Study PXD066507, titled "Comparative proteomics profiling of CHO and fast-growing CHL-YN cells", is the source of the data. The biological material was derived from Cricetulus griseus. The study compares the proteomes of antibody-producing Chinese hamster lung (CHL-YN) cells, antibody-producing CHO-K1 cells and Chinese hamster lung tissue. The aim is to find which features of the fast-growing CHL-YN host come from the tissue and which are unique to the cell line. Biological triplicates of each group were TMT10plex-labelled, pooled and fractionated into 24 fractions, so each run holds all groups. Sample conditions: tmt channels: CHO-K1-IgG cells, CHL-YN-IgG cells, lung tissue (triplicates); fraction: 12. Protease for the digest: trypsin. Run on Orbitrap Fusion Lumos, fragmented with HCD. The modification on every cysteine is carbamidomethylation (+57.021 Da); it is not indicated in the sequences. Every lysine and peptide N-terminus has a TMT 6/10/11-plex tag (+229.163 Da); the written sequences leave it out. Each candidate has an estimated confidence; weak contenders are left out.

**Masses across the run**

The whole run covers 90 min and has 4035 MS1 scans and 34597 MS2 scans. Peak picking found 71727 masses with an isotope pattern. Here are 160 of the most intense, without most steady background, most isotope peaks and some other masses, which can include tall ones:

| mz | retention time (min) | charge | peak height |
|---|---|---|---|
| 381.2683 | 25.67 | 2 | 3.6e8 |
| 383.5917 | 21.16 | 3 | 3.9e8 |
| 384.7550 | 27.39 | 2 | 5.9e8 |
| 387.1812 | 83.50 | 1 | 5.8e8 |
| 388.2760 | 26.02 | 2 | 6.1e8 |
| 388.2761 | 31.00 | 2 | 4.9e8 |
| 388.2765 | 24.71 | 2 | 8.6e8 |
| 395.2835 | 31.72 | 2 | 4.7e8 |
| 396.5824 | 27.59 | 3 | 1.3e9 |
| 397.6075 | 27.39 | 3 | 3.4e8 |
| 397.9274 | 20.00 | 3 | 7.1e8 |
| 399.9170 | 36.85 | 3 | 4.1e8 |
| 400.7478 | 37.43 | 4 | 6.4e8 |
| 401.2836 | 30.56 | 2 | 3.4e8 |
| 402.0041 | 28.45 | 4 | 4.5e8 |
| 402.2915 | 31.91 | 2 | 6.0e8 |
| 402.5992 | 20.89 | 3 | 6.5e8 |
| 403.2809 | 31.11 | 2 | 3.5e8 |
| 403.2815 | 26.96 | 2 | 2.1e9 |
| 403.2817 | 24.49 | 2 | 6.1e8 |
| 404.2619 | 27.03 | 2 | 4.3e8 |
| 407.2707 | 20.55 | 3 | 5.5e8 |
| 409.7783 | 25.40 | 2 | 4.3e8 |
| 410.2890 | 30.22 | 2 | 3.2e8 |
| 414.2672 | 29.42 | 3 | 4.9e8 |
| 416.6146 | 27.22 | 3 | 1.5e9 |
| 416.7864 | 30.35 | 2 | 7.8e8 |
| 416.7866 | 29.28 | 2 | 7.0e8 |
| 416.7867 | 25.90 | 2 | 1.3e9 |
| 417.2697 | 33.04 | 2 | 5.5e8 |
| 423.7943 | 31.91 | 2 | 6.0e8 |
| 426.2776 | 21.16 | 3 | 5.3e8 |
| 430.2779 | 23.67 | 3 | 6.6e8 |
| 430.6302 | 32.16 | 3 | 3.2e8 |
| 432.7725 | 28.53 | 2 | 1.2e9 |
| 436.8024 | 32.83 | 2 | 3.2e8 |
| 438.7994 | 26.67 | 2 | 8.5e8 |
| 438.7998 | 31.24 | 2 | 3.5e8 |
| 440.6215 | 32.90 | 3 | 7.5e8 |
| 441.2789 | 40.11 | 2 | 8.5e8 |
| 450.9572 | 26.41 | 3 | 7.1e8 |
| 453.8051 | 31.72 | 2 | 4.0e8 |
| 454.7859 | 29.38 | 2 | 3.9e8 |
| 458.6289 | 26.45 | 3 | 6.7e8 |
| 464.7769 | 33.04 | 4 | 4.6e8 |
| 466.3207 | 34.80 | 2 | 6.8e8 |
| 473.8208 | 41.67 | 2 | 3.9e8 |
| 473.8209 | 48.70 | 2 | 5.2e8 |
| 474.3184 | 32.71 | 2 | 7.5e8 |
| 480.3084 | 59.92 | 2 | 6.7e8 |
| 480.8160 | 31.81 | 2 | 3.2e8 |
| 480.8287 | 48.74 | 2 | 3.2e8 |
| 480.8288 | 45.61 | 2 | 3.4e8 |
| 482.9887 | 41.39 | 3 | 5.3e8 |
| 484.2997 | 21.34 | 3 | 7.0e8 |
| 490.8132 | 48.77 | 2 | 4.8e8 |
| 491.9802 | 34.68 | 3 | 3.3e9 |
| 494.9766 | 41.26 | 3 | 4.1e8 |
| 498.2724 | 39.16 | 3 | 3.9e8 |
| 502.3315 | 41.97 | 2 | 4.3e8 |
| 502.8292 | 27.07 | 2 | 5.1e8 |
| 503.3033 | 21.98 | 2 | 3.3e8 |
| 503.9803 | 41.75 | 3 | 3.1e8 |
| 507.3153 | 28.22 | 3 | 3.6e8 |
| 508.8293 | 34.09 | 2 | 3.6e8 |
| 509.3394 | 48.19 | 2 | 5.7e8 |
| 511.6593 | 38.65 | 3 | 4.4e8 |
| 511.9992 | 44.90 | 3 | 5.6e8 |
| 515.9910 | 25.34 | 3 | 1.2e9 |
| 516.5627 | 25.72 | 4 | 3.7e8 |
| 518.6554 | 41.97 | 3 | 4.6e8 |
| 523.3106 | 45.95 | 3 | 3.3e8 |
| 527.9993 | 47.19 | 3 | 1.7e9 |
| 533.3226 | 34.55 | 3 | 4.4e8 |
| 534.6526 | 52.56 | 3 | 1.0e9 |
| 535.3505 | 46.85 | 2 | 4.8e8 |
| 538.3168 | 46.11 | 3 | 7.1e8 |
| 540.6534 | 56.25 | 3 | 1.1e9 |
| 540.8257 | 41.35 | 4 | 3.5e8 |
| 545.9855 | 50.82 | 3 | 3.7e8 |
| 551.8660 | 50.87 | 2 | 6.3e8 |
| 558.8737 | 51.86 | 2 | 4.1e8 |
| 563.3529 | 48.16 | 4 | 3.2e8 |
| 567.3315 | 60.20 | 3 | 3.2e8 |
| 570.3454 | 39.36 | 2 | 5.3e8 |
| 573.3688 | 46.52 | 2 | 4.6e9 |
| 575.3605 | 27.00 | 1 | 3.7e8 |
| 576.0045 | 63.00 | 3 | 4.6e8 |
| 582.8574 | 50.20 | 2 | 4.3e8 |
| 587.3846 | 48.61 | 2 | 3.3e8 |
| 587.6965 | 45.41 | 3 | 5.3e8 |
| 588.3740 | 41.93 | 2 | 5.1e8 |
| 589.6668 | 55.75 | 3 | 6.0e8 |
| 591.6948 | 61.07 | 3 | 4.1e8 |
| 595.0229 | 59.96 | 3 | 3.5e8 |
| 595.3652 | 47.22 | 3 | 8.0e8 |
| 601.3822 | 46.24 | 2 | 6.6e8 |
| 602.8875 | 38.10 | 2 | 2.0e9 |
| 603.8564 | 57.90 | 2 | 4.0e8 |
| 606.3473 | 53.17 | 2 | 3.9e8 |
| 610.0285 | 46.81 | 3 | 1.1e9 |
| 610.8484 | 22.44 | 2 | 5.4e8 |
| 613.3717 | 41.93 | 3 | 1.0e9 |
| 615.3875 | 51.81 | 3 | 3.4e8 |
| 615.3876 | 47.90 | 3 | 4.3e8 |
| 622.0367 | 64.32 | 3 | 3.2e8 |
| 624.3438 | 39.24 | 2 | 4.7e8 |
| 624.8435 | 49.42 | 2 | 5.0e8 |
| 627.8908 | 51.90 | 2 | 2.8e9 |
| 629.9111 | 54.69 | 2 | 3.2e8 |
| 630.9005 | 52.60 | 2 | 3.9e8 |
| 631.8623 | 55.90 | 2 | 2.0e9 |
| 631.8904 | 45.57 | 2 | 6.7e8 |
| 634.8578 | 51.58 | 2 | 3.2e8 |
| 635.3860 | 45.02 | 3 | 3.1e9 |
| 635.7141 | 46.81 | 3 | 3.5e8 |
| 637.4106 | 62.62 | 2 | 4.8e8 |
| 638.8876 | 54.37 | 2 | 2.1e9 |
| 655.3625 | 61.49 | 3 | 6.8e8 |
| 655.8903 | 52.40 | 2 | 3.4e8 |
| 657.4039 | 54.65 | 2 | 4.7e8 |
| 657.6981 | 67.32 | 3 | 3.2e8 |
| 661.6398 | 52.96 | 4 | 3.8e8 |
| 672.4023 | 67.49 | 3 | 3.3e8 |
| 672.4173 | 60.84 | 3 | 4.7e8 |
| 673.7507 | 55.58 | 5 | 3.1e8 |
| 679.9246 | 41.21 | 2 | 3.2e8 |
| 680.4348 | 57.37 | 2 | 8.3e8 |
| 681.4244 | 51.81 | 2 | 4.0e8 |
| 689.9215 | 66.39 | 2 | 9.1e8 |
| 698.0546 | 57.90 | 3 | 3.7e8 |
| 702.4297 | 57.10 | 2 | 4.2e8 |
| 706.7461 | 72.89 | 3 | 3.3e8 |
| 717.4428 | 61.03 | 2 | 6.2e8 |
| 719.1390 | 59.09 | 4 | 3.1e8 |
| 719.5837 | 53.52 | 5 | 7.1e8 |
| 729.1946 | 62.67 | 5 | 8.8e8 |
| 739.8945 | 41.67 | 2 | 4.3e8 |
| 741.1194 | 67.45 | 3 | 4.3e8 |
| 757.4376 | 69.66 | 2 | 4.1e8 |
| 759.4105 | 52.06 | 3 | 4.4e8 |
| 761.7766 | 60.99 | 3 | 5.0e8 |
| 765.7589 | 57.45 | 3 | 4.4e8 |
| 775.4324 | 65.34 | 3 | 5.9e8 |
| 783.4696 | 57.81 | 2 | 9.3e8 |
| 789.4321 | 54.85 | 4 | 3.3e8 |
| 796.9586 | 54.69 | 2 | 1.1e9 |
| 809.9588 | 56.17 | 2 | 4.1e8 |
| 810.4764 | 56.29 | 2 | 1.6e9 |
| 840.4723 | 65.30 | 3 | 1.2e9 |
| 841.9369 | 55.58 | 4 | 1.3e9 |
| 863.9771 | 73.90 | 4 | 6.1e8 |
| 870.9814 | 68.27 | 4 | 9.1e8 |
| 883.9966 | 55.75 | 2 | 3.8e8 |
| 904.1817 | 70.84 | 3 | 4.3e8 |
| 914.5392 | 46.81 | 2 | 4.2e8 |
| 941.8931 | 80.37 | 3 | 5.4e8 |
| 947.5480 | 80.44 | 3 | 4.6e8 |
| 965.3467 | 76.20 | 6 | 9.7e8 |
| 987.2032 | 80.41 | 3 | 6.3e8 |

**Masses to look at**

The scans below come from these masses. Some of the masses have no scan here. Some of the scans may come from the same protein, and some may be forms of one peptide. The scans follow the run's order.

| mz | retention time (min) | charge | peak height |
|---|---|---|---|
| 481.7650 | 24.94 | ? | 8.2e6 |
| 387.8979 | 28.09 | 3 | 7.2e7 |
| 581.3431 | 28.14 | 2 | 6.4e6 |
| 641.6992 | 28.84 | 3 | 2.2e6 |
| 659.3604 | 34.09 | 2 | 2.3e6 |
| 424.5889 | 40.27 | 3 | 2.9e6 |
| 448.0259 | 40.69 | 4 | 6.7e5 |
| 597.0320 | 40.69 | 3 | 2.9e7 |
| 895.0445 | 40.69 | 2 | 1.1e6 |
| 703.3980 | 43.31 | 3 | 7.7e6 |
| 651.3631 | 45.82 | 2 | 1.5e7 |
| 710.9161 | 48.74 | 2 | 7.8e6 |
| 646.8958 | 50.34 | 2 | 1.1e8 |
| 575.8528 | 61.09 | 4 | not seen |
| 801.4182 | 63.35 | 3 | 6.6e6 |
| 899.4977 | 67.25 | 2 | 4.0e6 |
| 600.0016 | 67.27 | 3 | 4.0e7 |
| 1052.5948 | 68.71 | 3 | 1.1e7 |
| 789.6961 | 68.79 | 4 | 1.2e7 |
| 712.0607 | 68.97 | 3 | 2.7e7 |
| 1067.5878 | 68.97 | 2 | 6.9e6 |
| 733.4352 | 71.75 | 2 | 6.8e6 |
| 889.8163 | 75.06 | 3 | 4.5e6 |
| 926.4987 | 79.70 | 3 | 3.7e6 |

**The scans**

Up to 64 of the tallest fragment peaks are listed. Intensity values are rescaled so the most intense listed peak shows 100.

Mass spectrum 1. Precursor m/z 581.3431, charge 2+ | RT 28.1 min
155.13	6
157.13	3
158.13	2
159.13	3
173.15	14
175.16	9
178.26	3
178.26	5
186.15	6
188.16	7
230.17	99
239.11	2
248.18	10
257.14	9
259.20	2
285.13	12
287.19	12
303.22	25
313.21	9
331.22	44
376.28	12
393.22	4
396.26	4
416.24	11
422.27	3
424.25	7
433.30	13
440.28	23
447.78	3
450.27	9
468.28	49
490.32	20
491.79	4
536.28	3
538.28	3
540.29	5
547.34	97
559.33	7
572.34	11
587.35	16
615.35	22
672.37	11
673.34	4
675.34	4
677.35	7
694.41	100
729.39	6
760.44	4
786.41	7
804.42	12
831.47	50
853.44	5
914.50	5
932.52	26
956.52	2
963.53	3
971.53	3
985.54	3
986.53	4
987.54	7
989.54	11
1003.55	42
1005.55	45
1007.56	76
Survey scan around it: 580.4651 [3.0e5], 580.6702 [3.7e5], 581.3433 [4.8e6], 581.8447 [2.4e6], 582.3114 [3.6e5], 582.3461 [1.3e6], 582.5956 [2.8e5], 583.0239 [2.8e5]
Interpretation: THFGGGK
How sure: 0.99
Source protein: 40S ribosomal protein S24 (H671_1g3734, A0A061IJN5)
Annotated peaks: 694.41 y5, 230.17 intact tag, 547.34 y4, 831.47 y6, 468.28 b2, 331.22 b1, 303.22 a1, 440.28 a2, 615.35 b3, 490.32 y3, 587.35 a3, 433.30 y2, 285.13 int(HF), 376.28 y1, 672.37 b4, 572.34 prec-H2O++, 416.24 y6++, 450.27 b2-H2O, 257.14 int(HF-CO), 786.41 b6, 729.39 b5

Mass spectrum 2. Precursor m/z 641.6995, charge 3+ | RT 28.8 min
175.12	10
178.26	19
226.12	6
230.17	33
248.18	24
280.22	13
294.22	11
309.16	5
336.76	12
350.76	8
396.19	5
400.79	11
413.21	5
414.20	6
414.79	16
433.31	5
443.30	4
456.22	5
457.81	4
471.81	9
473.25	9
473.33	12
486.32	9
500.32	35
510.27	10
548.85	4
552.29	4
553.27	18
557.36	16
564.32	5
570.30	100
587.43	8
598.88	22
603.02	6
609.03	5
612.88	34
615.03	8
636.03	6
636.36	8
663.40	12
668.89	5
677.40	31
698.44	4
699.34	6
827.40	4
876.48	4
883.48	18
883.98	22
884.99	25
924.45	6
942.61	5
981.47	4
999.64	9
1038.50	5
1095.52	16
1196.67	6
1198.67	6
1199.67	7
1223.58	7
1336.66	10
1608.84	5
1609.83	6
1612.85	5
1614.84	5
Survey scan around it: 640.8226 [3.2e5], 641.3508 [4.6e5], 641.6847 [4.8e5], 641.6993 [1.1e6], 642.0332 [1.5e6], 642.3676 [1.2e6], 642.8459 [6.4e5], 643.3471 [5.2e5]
Interpretation: KLQGGGPQEPPNSR
How sure: 0.99
Source protein: Kinesin light chain (Klc2, G3I2F0)
Annotated peaks: 570.30 y5, 500.32 b6++, 612.88 b8++, 230.17 intact tag, 677.40 b9++, 553.27 y5-NH3, 1095.52 y11, 414.79 b3++, 294.22 b1++, 175.12 y1, 1336.66 y13, 471.81 b5++, 999.64 b6, 473.25 y4, 636.36 prec-NH3+++ isotope, 587.43 b1, 350.76 b2++, 1223.58 y12, 226.12 int(PQ), 924.45 y8, 636.03 prec-NH3+++, 699.34 y6, 1038.50 y10, 456.22 y4-NH3, 396.19 int(PPNS), 668.89 b9-NH3++, 942.61 b5, 309.16 int(PPN), 548.85 b7++, 981.47 y9, 443.30 b4++, 827.40 y7, 552.29 y5-H2O

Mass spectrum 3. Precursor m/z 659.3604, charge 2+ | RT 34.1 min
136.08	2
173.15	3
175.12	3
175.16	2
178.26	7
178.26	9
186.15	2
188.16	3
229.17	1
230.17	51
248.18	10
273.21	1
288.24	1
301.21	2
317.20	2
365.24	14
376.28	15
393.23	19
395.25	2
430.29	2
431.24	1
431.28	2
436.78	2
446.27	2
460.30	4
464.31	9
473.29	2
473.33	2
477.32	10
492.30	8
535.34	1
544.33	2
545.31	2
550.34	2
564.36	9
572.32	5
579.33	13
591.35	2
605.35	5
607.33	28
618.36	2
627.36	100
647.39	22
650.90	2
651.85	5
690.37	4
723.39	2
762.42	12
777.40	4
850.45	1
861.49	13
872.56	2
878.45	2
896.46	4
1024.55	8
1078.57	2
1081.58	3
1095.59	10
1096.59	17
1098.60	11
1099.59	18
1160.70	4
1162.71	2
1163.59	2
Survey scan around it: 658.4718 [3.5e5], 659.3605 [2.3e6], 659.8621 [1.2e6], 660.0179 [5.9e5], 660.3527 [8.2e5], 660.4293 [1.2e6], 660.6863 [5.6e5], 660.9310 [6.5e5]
Interpretation: YVDM[Oxidation]STK
How sure: 0.99
Source protein: ATP synthase peripheral stalk subunit OSCP, mitochondrial (Atp5po, A0A9J7FYF9)
Annotated peaks: 627.36 prec-CH4SO++, 230.17 intact tag, 607.33 b3, 647.39 y4-CH4SO, 393.23 b1, 376.28 y1, 365.24 a1, 861.49 y6-CH4SO, 579.33 a3, 762.42 y5-CH4SO, 477.32 y2, 464.31 a2, 564.36 y3, 492.30 b2, 690.37 b4-CH4SO, 460.30 y2-NH3, 777.40 b5-CH4SO, 136.08 immonium Y, 878.45 b6-CH4SO

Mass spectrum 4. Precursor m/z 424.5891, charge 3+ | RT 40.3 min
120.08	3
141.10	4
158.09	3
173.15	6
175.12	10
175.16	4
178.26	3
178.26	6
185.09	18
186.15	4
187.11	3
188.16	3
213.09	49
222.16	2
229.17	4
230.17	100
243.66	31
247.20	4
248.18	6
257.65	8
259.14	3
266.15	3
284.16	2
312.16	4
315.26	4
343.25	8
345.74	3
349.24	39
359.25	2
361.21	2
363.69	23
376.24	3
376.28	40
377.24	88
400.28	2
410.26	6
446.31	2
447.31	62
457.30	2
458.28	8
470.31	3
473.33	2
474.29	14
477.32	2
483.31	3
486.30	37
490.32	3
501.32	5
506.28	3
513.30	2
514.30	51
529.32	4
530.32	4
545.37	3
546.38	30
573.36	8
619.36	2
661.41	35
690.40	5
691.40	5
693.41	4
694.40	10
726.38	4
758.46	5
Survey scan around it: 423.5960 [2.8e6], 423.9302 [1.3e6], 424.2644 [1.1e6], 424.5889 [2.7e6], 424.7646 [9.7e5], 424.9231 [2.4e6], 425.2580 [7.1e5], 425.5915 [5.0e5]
Interpretation: FHPDVAK
How sure: 0.99
Source protein: Kinesin light chain (Klc2, G3I2F0)
Annotated peaks: 230.17 intact tag, 377.24 b1, 447.31 y2, 514.30 b2, 213.09 int(PD), 376.28 y1, 349.24 a1, 486.30 a2, 661.41 y4, 546.38 y3, 363.69 b4++, 185.09 int(PD-CO), 257.65 b2++, 758.46 y5, 312.16 int(PDV), 726.38 b4, 120.08 immonium F, 359.25 y1-NH3

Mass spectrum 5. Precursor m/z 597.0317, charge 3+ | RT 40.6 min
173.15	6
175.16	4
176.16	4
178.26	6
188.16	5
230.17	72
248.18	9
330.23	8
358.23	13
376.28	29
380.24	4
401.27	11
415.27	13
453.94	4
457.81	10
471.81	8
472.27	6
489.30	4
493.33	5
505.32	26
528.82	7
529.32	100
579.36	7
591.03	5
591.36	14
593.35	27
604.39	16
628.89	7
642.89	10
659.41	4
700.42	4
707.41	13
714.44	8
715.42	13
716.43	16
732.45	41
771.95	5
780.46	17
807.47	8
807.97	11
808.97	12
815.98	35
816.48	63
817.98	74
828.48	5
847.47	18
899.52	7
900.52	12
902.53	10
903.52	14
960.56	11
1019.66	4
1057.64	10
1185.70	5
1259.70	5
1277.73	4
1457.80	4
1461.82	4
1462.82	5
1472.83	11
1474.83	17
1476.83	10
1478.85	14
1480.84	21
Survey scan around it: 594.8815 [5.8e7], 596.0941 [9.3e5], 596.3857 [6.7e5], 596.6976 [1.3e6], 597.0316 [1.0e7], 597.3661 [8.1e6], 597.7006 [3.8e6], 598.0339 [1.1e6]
Interpretation: QNKLDQVEK
How sure: 0.99
Source protein: ATP synthase peripheral stalk subunit OSCP, mitochondrial (Atp5po, A0A9J7FYF9)
Annotated peaks: 529.32 b5++, 230.17 intact tag, 732.45 y4, 376.28 y1, 593.35 b6++, 505.32 y2, 847.47 y5, 604.39 y3, 716.43 y8++, 591.36 prec-NH3+++, 358.23 b1, 415.27 b3++, 707.41 b8++, 715.42 y4-NH3, 960.56 y6, 642.89 b7++, 1057.64 b5, 330.23 a1, 714.44 y4-H2O, 471.81 b4++, 472.27 b2, 591.03 prec-H2O+++, 1185.70 b6, 700.42 int(NKLD), 659.41 y7++

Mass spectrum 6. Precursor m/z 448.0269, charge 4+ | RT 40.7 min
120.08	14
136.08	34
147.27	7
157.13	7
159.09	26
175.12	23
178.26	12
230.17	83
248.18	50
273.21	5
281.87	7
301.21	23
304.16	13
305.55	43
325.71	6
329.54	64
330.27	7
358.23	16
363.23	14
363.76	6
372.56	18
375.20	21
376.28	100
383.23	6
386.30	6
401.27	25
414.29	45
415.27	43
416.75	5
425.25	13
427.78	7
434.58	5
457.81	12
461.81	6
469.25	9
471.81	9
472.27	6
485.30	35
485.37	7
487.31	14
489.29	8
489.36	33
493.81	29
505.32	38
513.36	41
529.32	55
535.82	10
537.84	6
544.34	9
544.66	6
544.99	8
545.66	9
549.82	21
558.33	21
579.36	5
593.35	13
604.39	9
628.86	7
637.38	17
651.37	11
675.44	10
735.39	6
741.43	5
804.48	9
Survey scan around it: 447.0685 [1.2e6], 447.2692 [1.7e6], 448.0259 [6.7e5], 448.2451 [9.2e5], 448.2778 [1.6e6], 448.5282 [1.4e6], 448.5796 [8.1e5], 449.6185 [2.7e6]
Same neutral mass as scan 5, in a different charge state and at about the same time. The peaks in common include scan 5's b2, b3++, b4++, b5++, b6++, y1, y2 and y3.
Interpretation: QNKLDQVEK
How sure: 0.99
Source protein: ATP synthase peripheral stalk subunit OSCP, mitochondrial (Atp5po, A0A9J7FYF9)
Annotated peaks: 376.28 y1, 230.17 intact tag, 529.32 b5++, 415.27 b3++, 505.32 y2, 358.23 b1, 487.31 y2-H2O, 593.35 b6++, 604.39 y3, 471.81 b4++, 472.27 b2

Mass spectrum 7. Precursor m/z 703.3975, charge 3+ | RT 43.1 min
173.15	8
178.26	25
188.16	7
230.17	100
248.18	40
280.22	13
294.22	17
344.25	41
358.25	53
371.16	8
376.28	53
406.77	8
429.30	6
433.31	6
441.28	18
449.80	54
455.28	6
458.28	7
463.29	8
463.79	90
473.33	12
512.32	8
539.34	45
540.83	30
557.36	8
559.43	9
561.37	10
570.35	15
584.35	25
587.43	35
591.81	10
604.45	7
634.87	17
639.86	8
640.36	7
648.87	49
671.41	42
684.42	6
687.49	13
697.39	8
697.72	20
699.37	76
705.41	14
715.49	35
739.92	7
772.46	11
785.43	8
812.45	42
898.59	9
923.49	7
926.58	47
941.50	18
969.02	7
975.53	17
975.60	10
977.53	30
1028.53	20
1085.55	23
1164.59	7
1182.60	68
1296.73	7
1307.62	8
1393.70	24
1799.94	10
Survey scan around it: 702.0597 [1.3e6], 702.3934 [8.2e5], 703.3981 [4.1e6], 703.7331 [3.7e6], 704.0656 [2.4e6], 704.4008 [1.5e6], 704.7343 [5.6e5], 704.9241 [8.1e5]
Interpretation: KQPNPGSELCYK
How sure: 0.99
Source protein: Tubulin tyrosine ligase-like family, member 12 (Ttll12, G3HXU0)
Annotated peaks: 230.17 intact tag, 463.79 b4++, 699.37 y3, 1182.60 y8, 358.25 b2++, 376.28 y1, 648.87 b8++, 926.58 b4, 539.34 y2, 812.45 y4, 715.49 b2, 587.43 b1, 540.83 b6++, 584.35 b7++, 1393.70 y10, 1085.55 y7, 1028.53 y6, 697.72 prec-NH3+++, 941.50 y5, 294.22 b1++, 705.41 b9++, 687.49 a2, 591.81 y8++, 898.59 a4, 559.43 a1, 639.86 b8-H2O++, 512.32 b5++, 406.77 b3++, 371.16 int(PGSE), 697.39 prec-H2O+++, 785.43 b10++, 640.36 b8-NH3++, 1296.73 b8, 1164.59 y8-H2O, 923.49 y5-H2O, 455.28 b4-NH3++

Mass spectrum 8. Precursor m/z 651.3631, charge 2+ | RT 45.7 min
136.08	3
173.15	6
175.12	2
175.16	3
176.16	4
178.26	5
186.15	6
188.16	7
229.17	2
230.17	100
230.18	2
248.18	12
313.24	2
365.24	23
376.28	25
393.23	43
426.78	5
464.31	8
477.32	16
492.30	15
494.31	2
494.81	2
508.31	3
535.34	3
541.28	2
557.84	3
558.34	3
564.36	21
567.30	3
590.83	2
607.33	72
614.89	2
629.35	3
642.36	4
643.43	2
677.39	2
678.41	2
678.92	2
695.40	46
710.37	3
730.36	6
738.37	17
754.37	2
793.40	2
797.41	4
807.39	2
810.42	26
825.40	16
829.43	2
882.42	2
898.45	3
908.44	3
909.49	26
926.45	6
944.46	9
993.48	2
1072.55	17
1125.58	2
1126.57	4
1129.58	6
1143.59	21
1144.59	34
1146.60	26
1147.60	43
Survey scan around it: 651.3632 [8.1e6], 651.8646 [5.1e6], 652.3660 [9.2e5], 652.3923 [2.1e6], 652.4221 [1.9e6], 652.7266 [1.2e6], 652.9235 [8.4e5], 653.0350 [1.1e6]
Compared with scan 3, the neutral mass is about 15.99 Da lighter. The peaks in common include scan 3's b1, b2, b3, y1, y2 and y3.
Interpretation: YVDMSTK
How sure: 0.99
Source protein: ATP synthase peripheral stalk subunit OSCP, mitochondrial (Atp5po, A0A9J7FYF9)
Annotated peaks: 230.17 intact tag, 607.33 b3, 695.40 y4, 393.23 b1, 909.49 y6, 810.42 y5, 376.28 y1, 365.24 a1, 564.36 y3, 738.37 b4, 477.32 y2, 825.40 b5, 492.30 b2, 464.31 a2, 926.45 b6, 642.36 prec-H2O++, 797.41 a5, 908.44 b6-H2O, 898.45 a6, 136.08 immonium Y, 710.37 a4, 807.39 b5-H2O, 677.39 y4-H2O, 793.40 y5-NH3

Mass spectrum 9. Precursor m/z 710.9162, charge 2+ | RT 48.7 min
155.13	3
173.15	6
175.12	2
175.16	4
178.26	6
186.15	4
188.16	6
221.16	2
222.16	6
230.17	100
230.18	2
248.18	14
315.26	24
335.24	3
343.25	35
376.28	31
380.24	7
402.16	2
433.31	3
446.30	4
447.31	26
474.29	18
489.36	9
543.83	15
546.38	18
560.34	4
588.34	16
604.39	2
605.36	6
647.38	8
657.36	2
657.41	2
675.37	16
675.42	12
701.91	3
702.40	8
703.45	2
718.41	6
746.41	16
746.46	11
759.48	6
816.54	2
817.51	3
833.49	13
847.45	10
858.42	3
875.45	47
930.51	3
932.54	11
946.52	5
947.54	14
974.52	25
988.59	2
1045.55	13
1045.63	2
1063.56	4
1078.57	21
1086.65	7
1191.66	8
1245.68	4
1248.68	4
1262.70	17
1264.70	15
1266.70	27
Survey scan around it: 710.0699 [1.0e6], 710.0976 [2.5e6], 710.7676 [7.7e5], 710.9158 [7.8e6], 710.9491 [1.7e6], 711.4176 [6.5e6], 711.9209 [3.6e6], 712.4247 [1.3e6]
Interpretation: LMNSAEVAK
How sure: 0.99
Source protein: Heat shock 70 kDa protein 14 (Hspa14, A0A8C2LPY7)
Annotated peaks: 230.17 intact tag, 875.45 b6, 343.25 b1, 376.28 y1, 447.31 y2, 974.52 b7, 315.26 a1, 1078.57 y8, 546.38 y3, 474.29 b2, 588.34 b3, 675.37 b4, 746.41 b5, 947.54 y7, 1045.55 b8, 833.49 y6, 675.42 y4, 746.46 y5, 847.45 a6, 702.40 prec-NH3++, 647.38 a4, 718.41 a5, 946.52 a7, 446.30 a2, 560.34 a3, 930.51 y7-NH3, 701.91 prec-H2O++, 858.42 b6-NH3, 402.16 int(NSAE), 657.41 y4-H2O, 657.36 b4-H2O

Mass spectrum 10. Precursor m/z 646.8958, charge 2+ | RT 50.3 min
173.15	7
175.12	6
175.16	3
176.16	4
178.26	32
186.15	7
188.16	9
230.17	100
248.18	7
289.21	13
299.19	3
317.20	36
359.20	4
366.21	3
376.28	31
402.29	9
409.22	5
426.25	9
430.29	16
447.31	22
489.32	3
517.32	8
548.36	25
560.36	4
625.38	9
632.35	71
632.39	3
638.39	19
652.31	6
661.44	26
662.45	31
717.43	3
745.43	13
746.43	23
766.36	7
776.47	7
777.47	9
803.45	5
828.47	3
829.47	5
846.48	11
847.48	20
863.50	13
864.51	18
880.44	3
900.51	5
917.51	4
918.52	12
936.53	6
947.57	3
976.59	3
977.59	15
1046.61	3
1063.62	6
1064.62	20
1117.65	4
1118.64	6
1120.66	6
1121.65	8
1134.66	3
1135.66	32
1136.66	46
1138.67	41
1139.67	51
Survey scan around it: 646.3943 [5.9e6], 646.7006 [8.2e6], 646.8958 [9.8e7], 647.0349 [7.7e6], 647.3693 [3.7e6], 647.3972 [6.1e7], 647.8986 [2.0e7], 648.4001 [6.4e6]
Interpretation: SLSDITAK
How sure: 0.99
Source protein: ATP synthase peripheral stalk subunit OSCP, mitochondrial (Atp5po, A0A9J7FYF9)
Annotated peaks: 230.17 intact tag, 632.35 b4, 317.20 b1, 376.28 y1, 661.44 y4, 548.36 y3, 447.31 y2, 430.29 b2, 863.50 y6, 289.21 a1, 745.43 b5, 846.48 b6, 402.29 a2, 517.32 b3, 776.47 y5, 917.51 b7, 828.47 b6-H2O, 976.59 y7, 489.32 a3, 717.43 a5

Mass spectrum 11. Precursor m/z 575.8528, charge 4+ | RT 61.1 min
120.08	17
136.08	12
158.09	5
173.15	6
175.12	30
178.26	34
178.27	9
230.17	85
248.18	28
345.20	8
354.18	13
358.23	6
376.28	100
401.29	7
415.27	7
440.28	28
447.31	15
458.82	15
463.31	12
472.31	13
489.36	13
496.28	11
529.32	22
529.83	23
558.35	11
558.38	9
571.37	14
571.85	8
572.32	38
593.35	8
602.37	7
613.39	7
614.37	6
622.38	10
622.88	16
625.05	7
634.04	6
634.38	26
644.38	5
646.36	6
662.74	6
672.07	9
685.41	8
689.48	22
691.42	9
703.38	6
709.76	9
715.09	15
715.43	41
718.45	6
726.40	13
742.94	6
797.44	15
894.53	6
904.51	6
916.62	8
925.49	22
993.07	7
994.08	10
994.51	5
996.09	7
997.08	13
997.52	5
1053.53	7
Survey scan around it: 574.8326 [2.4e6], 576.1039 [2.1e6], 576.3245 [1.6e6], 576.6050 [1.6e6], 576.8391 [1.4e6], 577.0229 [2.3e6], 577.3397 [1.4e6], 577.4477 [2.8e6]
Relative to scan 6, this peptide measures about 511.30 Da heavier. The peaks in common include scan 6's b1, b3++, b5++ and b6++.
Interpretation: QNKLDQVEKELLR
How sure: 0.60
Source protein: ATP synthase peripheral stalk subunit OSCP, mitochondrial (Atp5po, A0A9J7FYF9), if the peptide is right
Annotated peaks: 230.17 intact tag, 175.12 y1, 634.38 b7-NH3++, 529.83 b5++ isotope, 529.32 b5++, 622.38 y8++, 593.35 b6++, 401.29 y3, 415.27 b3++, 634.04 b10+++, 358.23 b1, 158.09 y1-NH3

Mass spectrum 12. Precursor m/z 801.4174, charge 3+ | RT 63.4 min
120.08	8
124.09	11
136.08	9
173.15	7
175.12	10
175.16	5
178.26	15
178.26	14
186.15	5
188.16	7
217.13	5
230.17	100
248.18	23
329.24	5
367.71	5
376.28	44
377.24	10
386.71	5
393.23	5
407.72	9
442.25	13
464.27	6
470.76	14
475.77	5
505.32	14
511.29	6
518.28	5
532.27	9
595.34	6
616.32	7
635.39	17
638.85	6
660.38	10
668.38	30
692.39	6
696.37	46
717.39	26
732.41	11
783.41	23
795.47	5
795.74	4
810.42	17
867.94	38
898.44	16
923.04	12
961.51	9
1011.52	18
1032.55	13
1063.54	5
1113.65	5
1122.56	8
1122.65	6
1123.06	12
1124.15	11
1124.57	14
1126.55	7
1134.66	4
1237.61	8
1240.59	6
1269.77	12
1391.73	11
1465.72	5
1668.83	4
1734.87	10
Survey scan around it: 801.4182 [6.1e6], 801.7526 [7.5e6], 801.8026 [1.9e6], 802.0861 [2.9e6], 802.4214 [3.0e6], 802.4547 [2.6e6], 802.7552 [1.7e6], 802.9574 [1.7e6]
Interpretation: FSNRPFALNDLDDYEK
How sure: 0.99
Source protein: Tubulin tyrosine ligase-like family, member 12 (Ttll12, G3HXU0)
Annotated peaks: 230.17 intact tag, 696.37 b10++, 376.28 y1, 867.94 b13++, 668.38 y3, 717.39 b4-NH3, 783.41 y4, 1011.52 y6, 810.42 b12++, 898.44 y5, 505.32 y2, 1032.55 b7-NH3, 1391.73 b10, 377.24 b1, 1734.87 b13, 407.72 b5-NH3++, 136.08 immonium Y, 961.51 b6-NH3, 120.08 immonium F, 1126.55 y7, 638.85 b9++, 464.27 b2, 1240.59 y8, 367.71 b4++, 1668.83 y12, 795.74 prec-NH3+++

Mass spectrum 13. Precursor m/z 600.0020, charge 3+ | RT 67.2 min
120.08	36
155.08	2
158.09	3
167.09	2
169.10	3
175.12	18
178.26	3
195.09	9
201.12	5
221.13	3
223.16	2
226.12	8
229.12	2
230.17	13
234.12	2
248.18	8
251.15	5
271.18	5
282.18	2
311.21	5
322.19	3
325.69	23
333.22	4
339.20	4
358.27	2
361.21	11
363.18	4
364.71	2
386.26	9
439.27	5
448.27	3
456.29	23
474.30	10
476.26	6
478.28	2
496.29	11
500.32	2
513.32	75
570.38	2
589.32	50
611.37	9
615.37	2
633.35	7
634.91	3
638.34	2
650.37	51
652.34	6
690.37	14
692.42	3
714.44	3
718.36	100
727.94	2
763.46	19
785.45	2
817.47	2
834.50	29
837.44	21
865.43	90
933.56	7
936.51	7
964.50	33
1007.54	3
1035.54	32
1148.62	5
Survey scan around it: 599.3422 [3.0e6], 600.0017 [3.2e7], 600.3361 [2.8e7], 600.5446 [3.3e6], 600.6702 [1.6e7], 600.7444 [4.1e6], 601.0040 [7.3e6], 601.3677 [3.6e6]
Interpretation: MLDEFVALHGPALR
How sure: 0.99
Source protein: Tubulin tyrosine ligase-like family, member 12 (Ttll12, G3HXU0)
Annotated peaks: 718.36 b4, 865.43 b5, 513.32 y5, 650.37 y6, 589.32 b3, 120.08 immonium F, 964.50 b6, 1035.54 b7, 834.50 y8, 325.69 y6++, 456.29 y4, 837.44 a5, 763.46 y7, 175.12 y1, 690.37 a4, 230.17 intact tag, 496.29 y5-NH3, 361.21 b1, 474.30 b2, 195.09 int(HG), 226.12 int(GPA), 933.56 y9, 936.51 a6, 633.35 y6-NH3, 439.27 y4-NH3, 1148.62 b8, 201.12 int(LD-CO), 271.18 y2-NH3, 251.15 int(LH), 363.18 int(HGPA), 339.20 int(GPAL), 333.22 a1, 322.19 int(ALH), 158.09 y1-NH3, 169.10 int(PA), 1007.54 a7, 155.08 int(GP), 167.09 int(HG-CO), 282.18 int(PAL), 229.12 int(LD), 223.16 int(LH-CO), 817.47 y8-NH3

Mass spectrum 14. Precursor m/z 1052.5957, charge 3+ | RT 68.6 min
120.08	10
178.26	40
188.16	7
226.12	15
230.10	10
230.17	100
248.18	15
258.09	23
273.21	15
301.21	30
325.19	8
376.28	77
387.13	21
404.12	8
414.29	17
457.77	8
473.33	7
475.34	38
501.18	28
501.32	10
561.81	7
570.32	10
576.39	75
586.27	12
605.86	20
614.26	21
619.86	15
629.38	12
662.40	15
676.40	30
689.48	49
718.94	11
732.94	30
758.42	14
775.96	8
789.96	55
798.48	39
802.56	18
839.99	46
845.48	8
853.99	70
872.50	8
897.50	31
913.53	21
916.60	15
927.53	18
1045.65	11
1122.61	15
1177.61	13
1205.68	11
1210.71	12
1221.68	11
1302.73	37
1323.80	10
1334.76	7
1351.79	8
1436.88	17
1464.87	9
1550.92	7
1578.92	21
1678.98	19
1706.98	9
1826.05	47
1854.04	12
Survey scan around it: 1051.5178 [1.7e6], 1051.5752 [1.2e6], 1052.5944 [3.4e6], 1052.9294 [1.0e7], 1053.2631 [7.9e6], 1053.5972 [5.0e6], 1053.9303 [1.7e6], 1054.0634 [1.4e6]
Interpretation: ALSQERPQVLLNQFPCENLLTVK
How sure: 0.99
Source protein: Tubulin tyrosine ligase-like family, member 12 (Ttll12, G3HXU0)
Annotated peaks: 230.17 intact tag, 376.28 y1, 576.39 y3, 853.99 b13++, 789.96 b12++, 689.48 y4, 1826.05 a14, 475.34 y2, 1302.73 y9, 897.50 b6-NH3, 301.21 b1, 732.94 b11++, 676.40 b10++, 501.18 int(PCEN), 258.09 int(PC), 387.13 int(PCE), 614.26 int(PCENL), 1578.92 b12, 1678.98 a13, 927.53 b14++, 802.56 y5, 414.29 b2, 1436.88 a11, 1122.61 b8-NH3, 619.86 b9++, 273.21 a1, 226.12 int(PQ), 916.60 y6, 758.42 b5, 1177.61 b18++, 629.38 b4, 1854.04 b14, 1221.68 b9-NH3, 1045.65 y7, 1205.68 y8, 120.08 immonium F, 501.32 b3, 230.10 int(PC-CO), 1323.80 a10, 570.32 b8++, 1706.98 b13, 1464.87 b11, 325.19 int(PQV), 457.77 b6++, 1351.79 b10, 845.48 b13-NH3++, 404.12 int(CEN), 473.33 a3, 561.81 b8-NH3++, 1550.92 a12, 1334.76 b10-NH3

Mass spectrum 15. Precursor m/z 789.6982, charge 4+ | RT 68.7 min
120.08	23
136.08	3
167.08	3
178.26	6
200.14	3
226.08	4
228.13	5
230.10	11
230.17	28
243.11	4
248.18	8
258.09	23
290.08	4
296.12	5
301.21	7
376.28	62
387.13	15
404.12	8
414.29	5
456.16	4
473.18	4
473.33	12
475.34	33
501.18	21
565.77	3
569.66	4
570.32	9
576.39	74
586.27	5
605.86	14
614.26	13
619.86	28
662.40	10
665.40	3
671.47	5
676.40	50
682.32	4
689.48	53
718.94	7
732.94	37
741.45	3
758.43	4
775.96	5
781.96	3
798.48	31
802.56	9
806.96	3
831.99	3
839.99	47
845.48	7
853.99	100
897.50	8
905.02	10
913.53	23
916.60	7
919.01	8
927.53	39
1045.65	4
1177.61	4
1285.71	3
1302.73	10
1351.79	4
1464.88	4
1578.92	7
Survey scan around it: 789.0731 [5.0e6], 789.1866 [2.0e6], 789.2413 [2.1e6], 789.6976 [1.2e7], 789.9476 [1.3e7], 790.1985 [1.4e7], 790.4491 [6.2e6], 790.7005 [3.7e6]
Same neutral mass as scan 14, in a different charge state and at about the same time. Shared peaks include that scan's y1, y2, y3, y4, y5, y6, y7 and y9.
Interpretation: ALSQERPQVLLNQFPCENLLTVK
How sure: 0.99
Source protein: Tubulin tyrosine ligase-like family, member 12 (Ttll12, G3HXU0)
Annotated peaks: 853.99 b13++, 576.39 y3, 376.28 y1, 689.48 y4, 676.40 b10++, 927.53 b14++, 732.94 b11++, 475.34 y2, 619.86 b9++, 230.17 intact tag, 120.08 immonium F, 258.09 int(PC), 501.18 int(PCEN), 387.13 int(PCE), 614.26 int(PCENL), 473.33 a3, 230.10 int(PC-CO), 1302.73 y9, 570.32 b8++, 802.56 y5, 897.50 b6-NH3, 919.01 b14-NH3++, 404.12 int(CEN), 845.48 b13-NH3++, 301.21 b1, 1578.92 b12, 916.60 y6, 414.29 b2, 671.47 y4-H2O, 228.13 int(QV), 1351.79 b10, 1177.61 b18++, 290.08 int(CE), 243.11 int(NQ), 758.43 b5, 1045.65 y7, 1464.88 b11, 200.14 int(QV-CO), 1285.71 y9-NH3, 665.40 int(PQVLLN)

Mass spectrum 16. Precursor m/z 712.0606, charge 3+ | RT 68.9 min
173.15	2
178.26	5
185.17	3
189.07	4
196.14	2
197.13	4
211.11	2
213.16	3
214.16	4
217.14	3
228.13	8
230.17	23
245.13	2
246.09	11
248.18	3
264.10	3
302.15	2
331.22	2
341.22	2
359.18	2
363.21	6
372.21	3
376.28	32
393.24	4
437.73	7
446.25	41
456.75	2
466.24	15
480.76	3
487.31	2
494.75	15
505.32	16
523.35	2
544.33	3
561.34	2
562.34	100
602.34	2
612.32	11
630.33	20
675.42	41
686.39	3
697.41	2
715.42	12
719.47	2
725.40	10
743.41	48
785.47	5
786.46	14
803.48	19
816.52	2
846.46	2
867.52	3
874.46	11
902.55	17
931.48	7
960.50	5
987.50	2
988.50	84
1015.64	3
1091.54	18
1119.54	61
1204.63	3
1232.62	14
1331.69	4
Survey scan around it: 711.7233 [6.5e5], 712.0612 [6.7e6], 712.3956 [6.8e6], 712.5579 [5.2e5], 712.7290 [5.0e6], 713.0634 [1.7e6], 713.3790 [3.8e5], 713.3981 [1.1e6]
Interpretation: TDPSIMGGMIVQIGEK
How sure: 0.99
Source protein: ATP synthase peripheral stalk subunit OSCP, mitochondrial (Atp5po, A0A9J7FYF9)
Annotated peaks: 562.34 y3, 988.50 b8, 1119.54 b9, 743.41 b5, 675.42 y4, 446.25 b2, 376.28 y1, 230.17 intact tag, 630.33 b4, 803.48 y5, 1091.54 a9, 902.55 y6, 505.32 y2, 1232.62 b10, 786.46 y5-NH3, 715.42 a5, 874.46 b6, 246.09 int(MGG), 612.32 b4-H2O, 725.40 b5-H2O, 228.13 int(VQ), 931.48 b7, 785.47 y5-H2O, 960.50 a8, 1331.69 b11, 189.07 int(MG), 393.24 y5-H2O++, 185.17 int(IV-CO), 544.33 y3-H2O, 1204.63 a10, 1015.64 y7, 217.14 int(IM-CO), 213.16 int(IV), 331.22 b1, 602.34 a4, 487.31 y2-H2O, 846.46 a6, 341.22 int(IVQ), 245.13 int(IM), 359.18 int(IMGG), 302.15 int(IMG)

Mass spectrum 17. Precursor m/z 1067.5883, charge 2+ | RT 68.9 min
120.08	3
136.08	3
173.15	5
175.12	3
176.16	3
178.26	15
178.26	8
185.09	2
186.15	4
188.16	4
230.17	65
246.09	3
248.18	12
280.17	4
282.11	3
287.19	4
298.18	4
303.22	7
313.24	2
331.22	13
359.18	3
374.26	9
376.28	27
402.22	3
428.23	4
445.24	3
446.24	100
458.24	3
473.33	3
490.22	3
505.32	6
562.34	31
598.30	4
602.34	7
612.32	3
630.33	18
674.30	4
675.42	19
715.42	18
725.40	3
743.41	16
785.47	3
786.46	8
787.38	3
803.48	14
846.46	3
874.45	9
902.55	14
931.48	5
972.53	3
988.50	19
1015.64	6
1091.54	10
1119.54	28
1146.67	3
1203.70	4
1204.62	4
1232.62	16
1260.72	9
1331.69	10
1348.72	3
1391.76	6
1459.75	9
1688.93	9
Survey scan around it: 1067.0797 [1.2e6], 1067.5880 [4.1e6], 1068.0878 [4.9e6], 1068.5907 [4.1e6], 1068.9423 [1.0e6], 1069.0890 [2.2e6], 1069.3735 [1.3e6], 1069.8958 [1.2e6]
The same neutral mass as scan 16, in a different charge state and at about the same time. Shared peaks include that scan's b11, y1, y2, y3, y4, y5, y6 and y7.
Interpretation: TDPSIMGGMIVQIGEK
How sure: 0.99
Source protein: ATP synthase peripheral stalk subunit OSCP, mitochondrial (Atp5po, A0A9J7FYF9)
Annotated peaks: 446.24 b2, 230.17 intact tag, 562.34 y3, 1119.54 b9, 376.28 y1, 988.50 b8, 675.42 y4, 715.42 a5, 630.33 b4, 743.41 b5, 1232.62 b10, 902.55 y6, 803.48 y5, 331.22 b1, 1091.54 a9, 1331.69 b11, 1688.93 y14, 874.45 b6, 1260.72 y10, 1459.75 b12, 786.46 y5-NH3, 602.34 a4, 303.22 a1, 1391.76 y11, 505.32 y2, 1015.64 y7, 931.48 b7, 428.23 b2-H2O, 298.18 int(PSI), 1204.62 a10, 1203.70 y9, 280.17 int(PSI-H2O), 359.18 int(IMGG), 612.32 b4-H2O, 846.46 a6, 785.47 y5-H2O, 725.40 b5-H2O, 1146.67 y8, 246.09 int(MGG), 185.09 int(PS)

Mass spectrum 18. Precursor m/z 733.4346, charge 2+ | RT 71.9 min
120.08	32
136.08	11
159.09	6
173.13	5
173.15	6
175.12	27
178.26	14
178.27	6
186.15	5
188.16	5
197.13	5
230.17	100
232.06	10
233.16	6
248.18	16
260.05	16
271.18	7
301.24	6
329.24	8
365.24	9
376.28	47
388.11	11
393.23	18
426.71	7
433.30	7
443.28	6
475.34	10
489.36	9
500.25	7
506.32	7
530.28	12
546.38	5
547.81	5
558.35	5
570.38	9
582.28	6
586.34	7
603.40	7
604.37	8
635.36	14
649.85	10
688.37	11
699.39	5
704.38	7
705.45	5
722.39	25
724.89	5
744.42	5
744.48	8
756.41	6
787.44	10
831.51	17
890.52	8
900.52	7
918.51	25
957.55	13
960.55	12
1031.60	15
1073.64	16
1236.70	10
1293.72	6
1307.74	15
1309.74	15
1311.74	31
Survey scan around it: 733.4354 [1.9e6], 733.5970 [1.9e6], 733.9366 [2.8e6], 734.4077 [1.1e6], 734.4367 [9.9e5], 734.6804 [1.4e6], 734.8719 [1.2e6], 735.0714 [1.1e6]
Interpretation: YIESPVLFLR
How sure: 0.99
Source protein: Tubulin tyrosine ligase-like family, member 12 (Ttll12, G3HXU0)
Annotated peaks: 230.17 intact tag, 120.08 immonium F, 175.12 y1, 918.51 b6, 722.39 b4, 393.23 b1, 831.51 y7, 1073.64 y9, 1031.60 b7, 635.36 b3, 960.55 y8, 136.08 immonium Y, 365.24 a1, 744.48 y6, 890.52 a6, 704.38 b4-H2O, 506.32 b2, 271.18 y2-NH3
Another precursor seems to contribute: TVEEVLGHFGVNESTGLSLEQVK, charge 4, m/z 733.40; its peaks: 376.28 y1, 475.34 y2, 603.40 y3, 688.37 b4, 787.44 b5, 900.52 b6, 957.55 b7

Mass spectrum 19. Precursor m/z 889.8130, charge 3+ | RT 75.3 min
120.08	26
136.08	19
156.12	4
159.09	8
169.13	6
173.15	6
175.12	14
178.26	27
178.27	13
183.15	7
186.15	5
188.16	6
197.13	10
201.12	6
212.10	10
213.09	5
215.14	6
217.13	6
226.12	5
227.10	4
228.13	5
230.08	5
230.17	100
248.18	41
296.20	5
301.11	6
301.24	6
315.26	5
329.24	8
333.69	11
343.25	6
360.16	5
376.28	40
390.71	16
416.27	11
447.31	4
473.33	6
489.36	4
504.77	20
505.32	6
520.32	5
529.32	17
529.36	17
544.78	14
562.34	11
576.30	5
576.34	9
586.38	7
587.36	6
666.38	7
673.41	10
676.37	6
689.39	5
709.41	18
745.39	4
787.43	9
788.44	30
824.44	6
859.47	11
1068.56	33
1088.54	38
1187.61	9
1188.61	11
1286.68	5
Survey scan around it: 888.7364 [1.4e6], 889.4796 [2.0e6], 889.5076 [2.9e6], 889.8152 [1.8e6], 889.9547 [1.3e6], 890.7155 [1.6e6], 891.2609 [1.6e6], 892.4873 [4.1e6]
Interpretation: SVLGSDANDVVITVPFDFGEK
How sure: 0.99
Source protein: Heat shock 70 kDa protein 14 (Hspa14, A0A8C2LPY7)
Annotated peaks: 230.17 intact tag, 376.28 y1, 1088.54 b9, 1068.56 y7, 788.44 b6, 120.08 immonium F, 709.41 y4, 529.36 b3, 859.47 b7, 416.27 b2, 1188.61 b10 isotope, 562.34 y3, 673.41 b5, 1187.61 b10, 586.38 b4, 824.44 y5, 505.32 y2, 301.11 int(DAN), 360.16 int(PFD), 1286.68 b11

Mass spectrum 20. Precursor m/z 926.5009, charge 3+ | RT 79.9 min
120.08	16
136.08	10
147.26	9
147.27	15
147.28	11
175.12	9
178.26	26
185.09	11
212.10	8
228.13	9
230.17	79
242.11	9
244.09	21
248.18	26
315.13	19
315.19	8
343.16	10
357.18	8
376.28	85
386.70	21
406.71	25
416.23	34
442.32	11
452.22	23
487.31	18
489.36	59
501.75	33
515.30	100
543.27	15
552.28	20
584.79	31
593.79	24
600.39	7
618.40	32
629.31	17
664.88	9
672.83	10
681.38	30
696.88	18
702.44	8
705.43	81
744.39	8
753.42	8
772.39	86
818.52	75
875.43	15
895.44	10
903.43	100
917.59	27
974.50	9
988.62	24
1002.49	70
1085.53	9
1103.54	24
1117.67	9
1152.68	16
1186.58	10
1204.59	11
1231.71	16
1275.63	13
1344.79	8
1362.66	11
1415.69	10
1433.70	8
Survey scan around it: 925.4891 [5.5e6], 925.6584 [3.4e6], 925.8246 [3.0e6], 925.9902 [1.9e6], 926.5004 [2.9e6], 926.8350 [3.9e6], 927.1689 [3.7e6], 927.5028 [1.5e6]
Interpretation: GEVPCMVTTASALNEAVLSELK
How sure: 0.99
Source protein: ATP synthase peripheral stalk subunit OSCP, mitochondrial (Atp5po, A0A9J7FYF9)
Annotated peaks: 903.43 b6, 515.30 b3, 772.39 b5, 376.28 y1, 705.43 y4, 230.17 intact tag, 818.52 y5, 1002.49 b7, 489.36 y2, 416.23 b2, 618.40 y3, 917.59 y6, 1103.54 b8, 988.62 y7, 244.09 int(NE), 315.13 int(NEA), 487.31 a3, 1231.71 y9, 875.43 a6, 1275.63 b10, 1204.59 b9, 1362.66 b11, 1415.69 b12-H2O, 1186.58 b9-H2O, 1117.67 y8, 974.50 a7, 228.13 int(LN), 1085.53 b8-H2O, 744.39 a5, 357.18 int(LNE), 1344.79 y10, 1433.70 b12, 600.39 y3-H2O

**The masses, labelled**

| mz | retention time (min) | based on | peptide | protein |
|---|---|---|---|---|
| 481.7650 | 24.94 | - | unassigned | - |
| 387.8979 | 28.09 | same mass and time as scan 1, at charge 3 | THFGGGK | 40S ribosomal protein S24 (A0A061IJN5) |
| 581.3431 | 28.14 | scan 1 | THFGGGK | 40S ribosomal protein S24 (A0A061IJN5) |
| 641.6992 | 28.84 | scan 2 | KLQGGGPQEPPNSR | Klc2 |
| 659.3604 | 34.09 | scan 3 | YVDM[Oxidation]STK | Atp5po |
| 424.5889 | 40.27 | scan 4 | FHPDVAK | Klc2 |
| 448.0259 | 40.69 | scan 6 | QNKLDQVEK | Atp5po |
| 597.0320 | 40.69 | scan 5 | QNKLDQVEK | Atp5po |
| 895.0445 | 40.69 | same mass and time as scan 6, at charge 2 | QNKLDQVEK | Atp5po |
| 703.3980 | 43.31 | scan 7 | KQPNPGSELCYK | Ttll12 |
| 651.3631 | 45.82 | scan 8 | YVDMSTK | Atp5po |
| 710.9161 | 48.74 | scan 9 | LMNSAEVAK | Hspa14 |
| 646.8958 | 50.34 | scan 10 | SLSDITAK | Atp5po |
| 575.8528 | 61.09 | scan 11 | QNKLDQVEKELLR (uncertain) | Atp5po, if the peptide is right |
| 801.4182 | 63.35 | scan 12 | FSNRPFALNDLDDYEK | Ttll12 |
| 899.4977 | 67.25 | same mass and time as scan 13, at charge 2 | MLDEFVALHGPALR | Ttll12 |
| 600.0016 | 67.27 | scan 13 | MLDEFVALHGPALR | Ttll12 |
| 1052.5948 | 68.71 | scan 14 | ALSQERPQVLLNQFPCENLLTVK | Ttll12 |
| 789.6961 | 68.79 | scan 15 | ALSQERPQVLLNQFPCENLLTVK | Ttll12 |
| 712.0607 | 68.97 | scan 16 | TDPSIMGGMIVQIGEK | Atp5po |
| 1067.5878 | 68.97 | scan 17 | TDPSIMGGMIVQIGEK | Atp5po |
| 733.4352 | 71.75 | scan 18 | YIESPVLFLR | Ttll12 |
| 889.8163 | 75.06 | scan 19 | SVLGSDANDVVITVPFDFGEK | Hspa14 |
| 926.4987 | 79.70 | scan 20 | GEVPCMVTTASALNEAVLSELK | Atp5po |

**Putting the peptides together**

- Scans 2 and 4: 2 peptides of Kinesin light chain (Klc2, G3I2F0). These scans cover residues 319-325 and 563-576 of its 622 residues.
- Scans 3, 5, 6, 8, 10, 16, 17 and 20: 5 peptides of ATP synthase peripheral stalk subunit OSCP, mitochondrial (Atp5po, A0A9J7FYF9). These scans cover residues 95-103, 134-141, 180-201 and 220-242 of its 256 residues. Scan 11 may belong here too.
- Scans 7, 12, 13, 14, 15 and 18: 5 peptides of Tubulin tyrosine ligase-like family, member 12 (Ttll12, G3HXU0). These scans cover residues 37-50, 100-111, 357-379, 463-472 and 506-521 of its 655 residues.
- Scans 9 and 19: 2 peptides of Heat shock 70 kDa protein 14 (Hspa14, A0A8C2LPY7). These scans cover residues 130-150 and 261-269 of its 509 residues.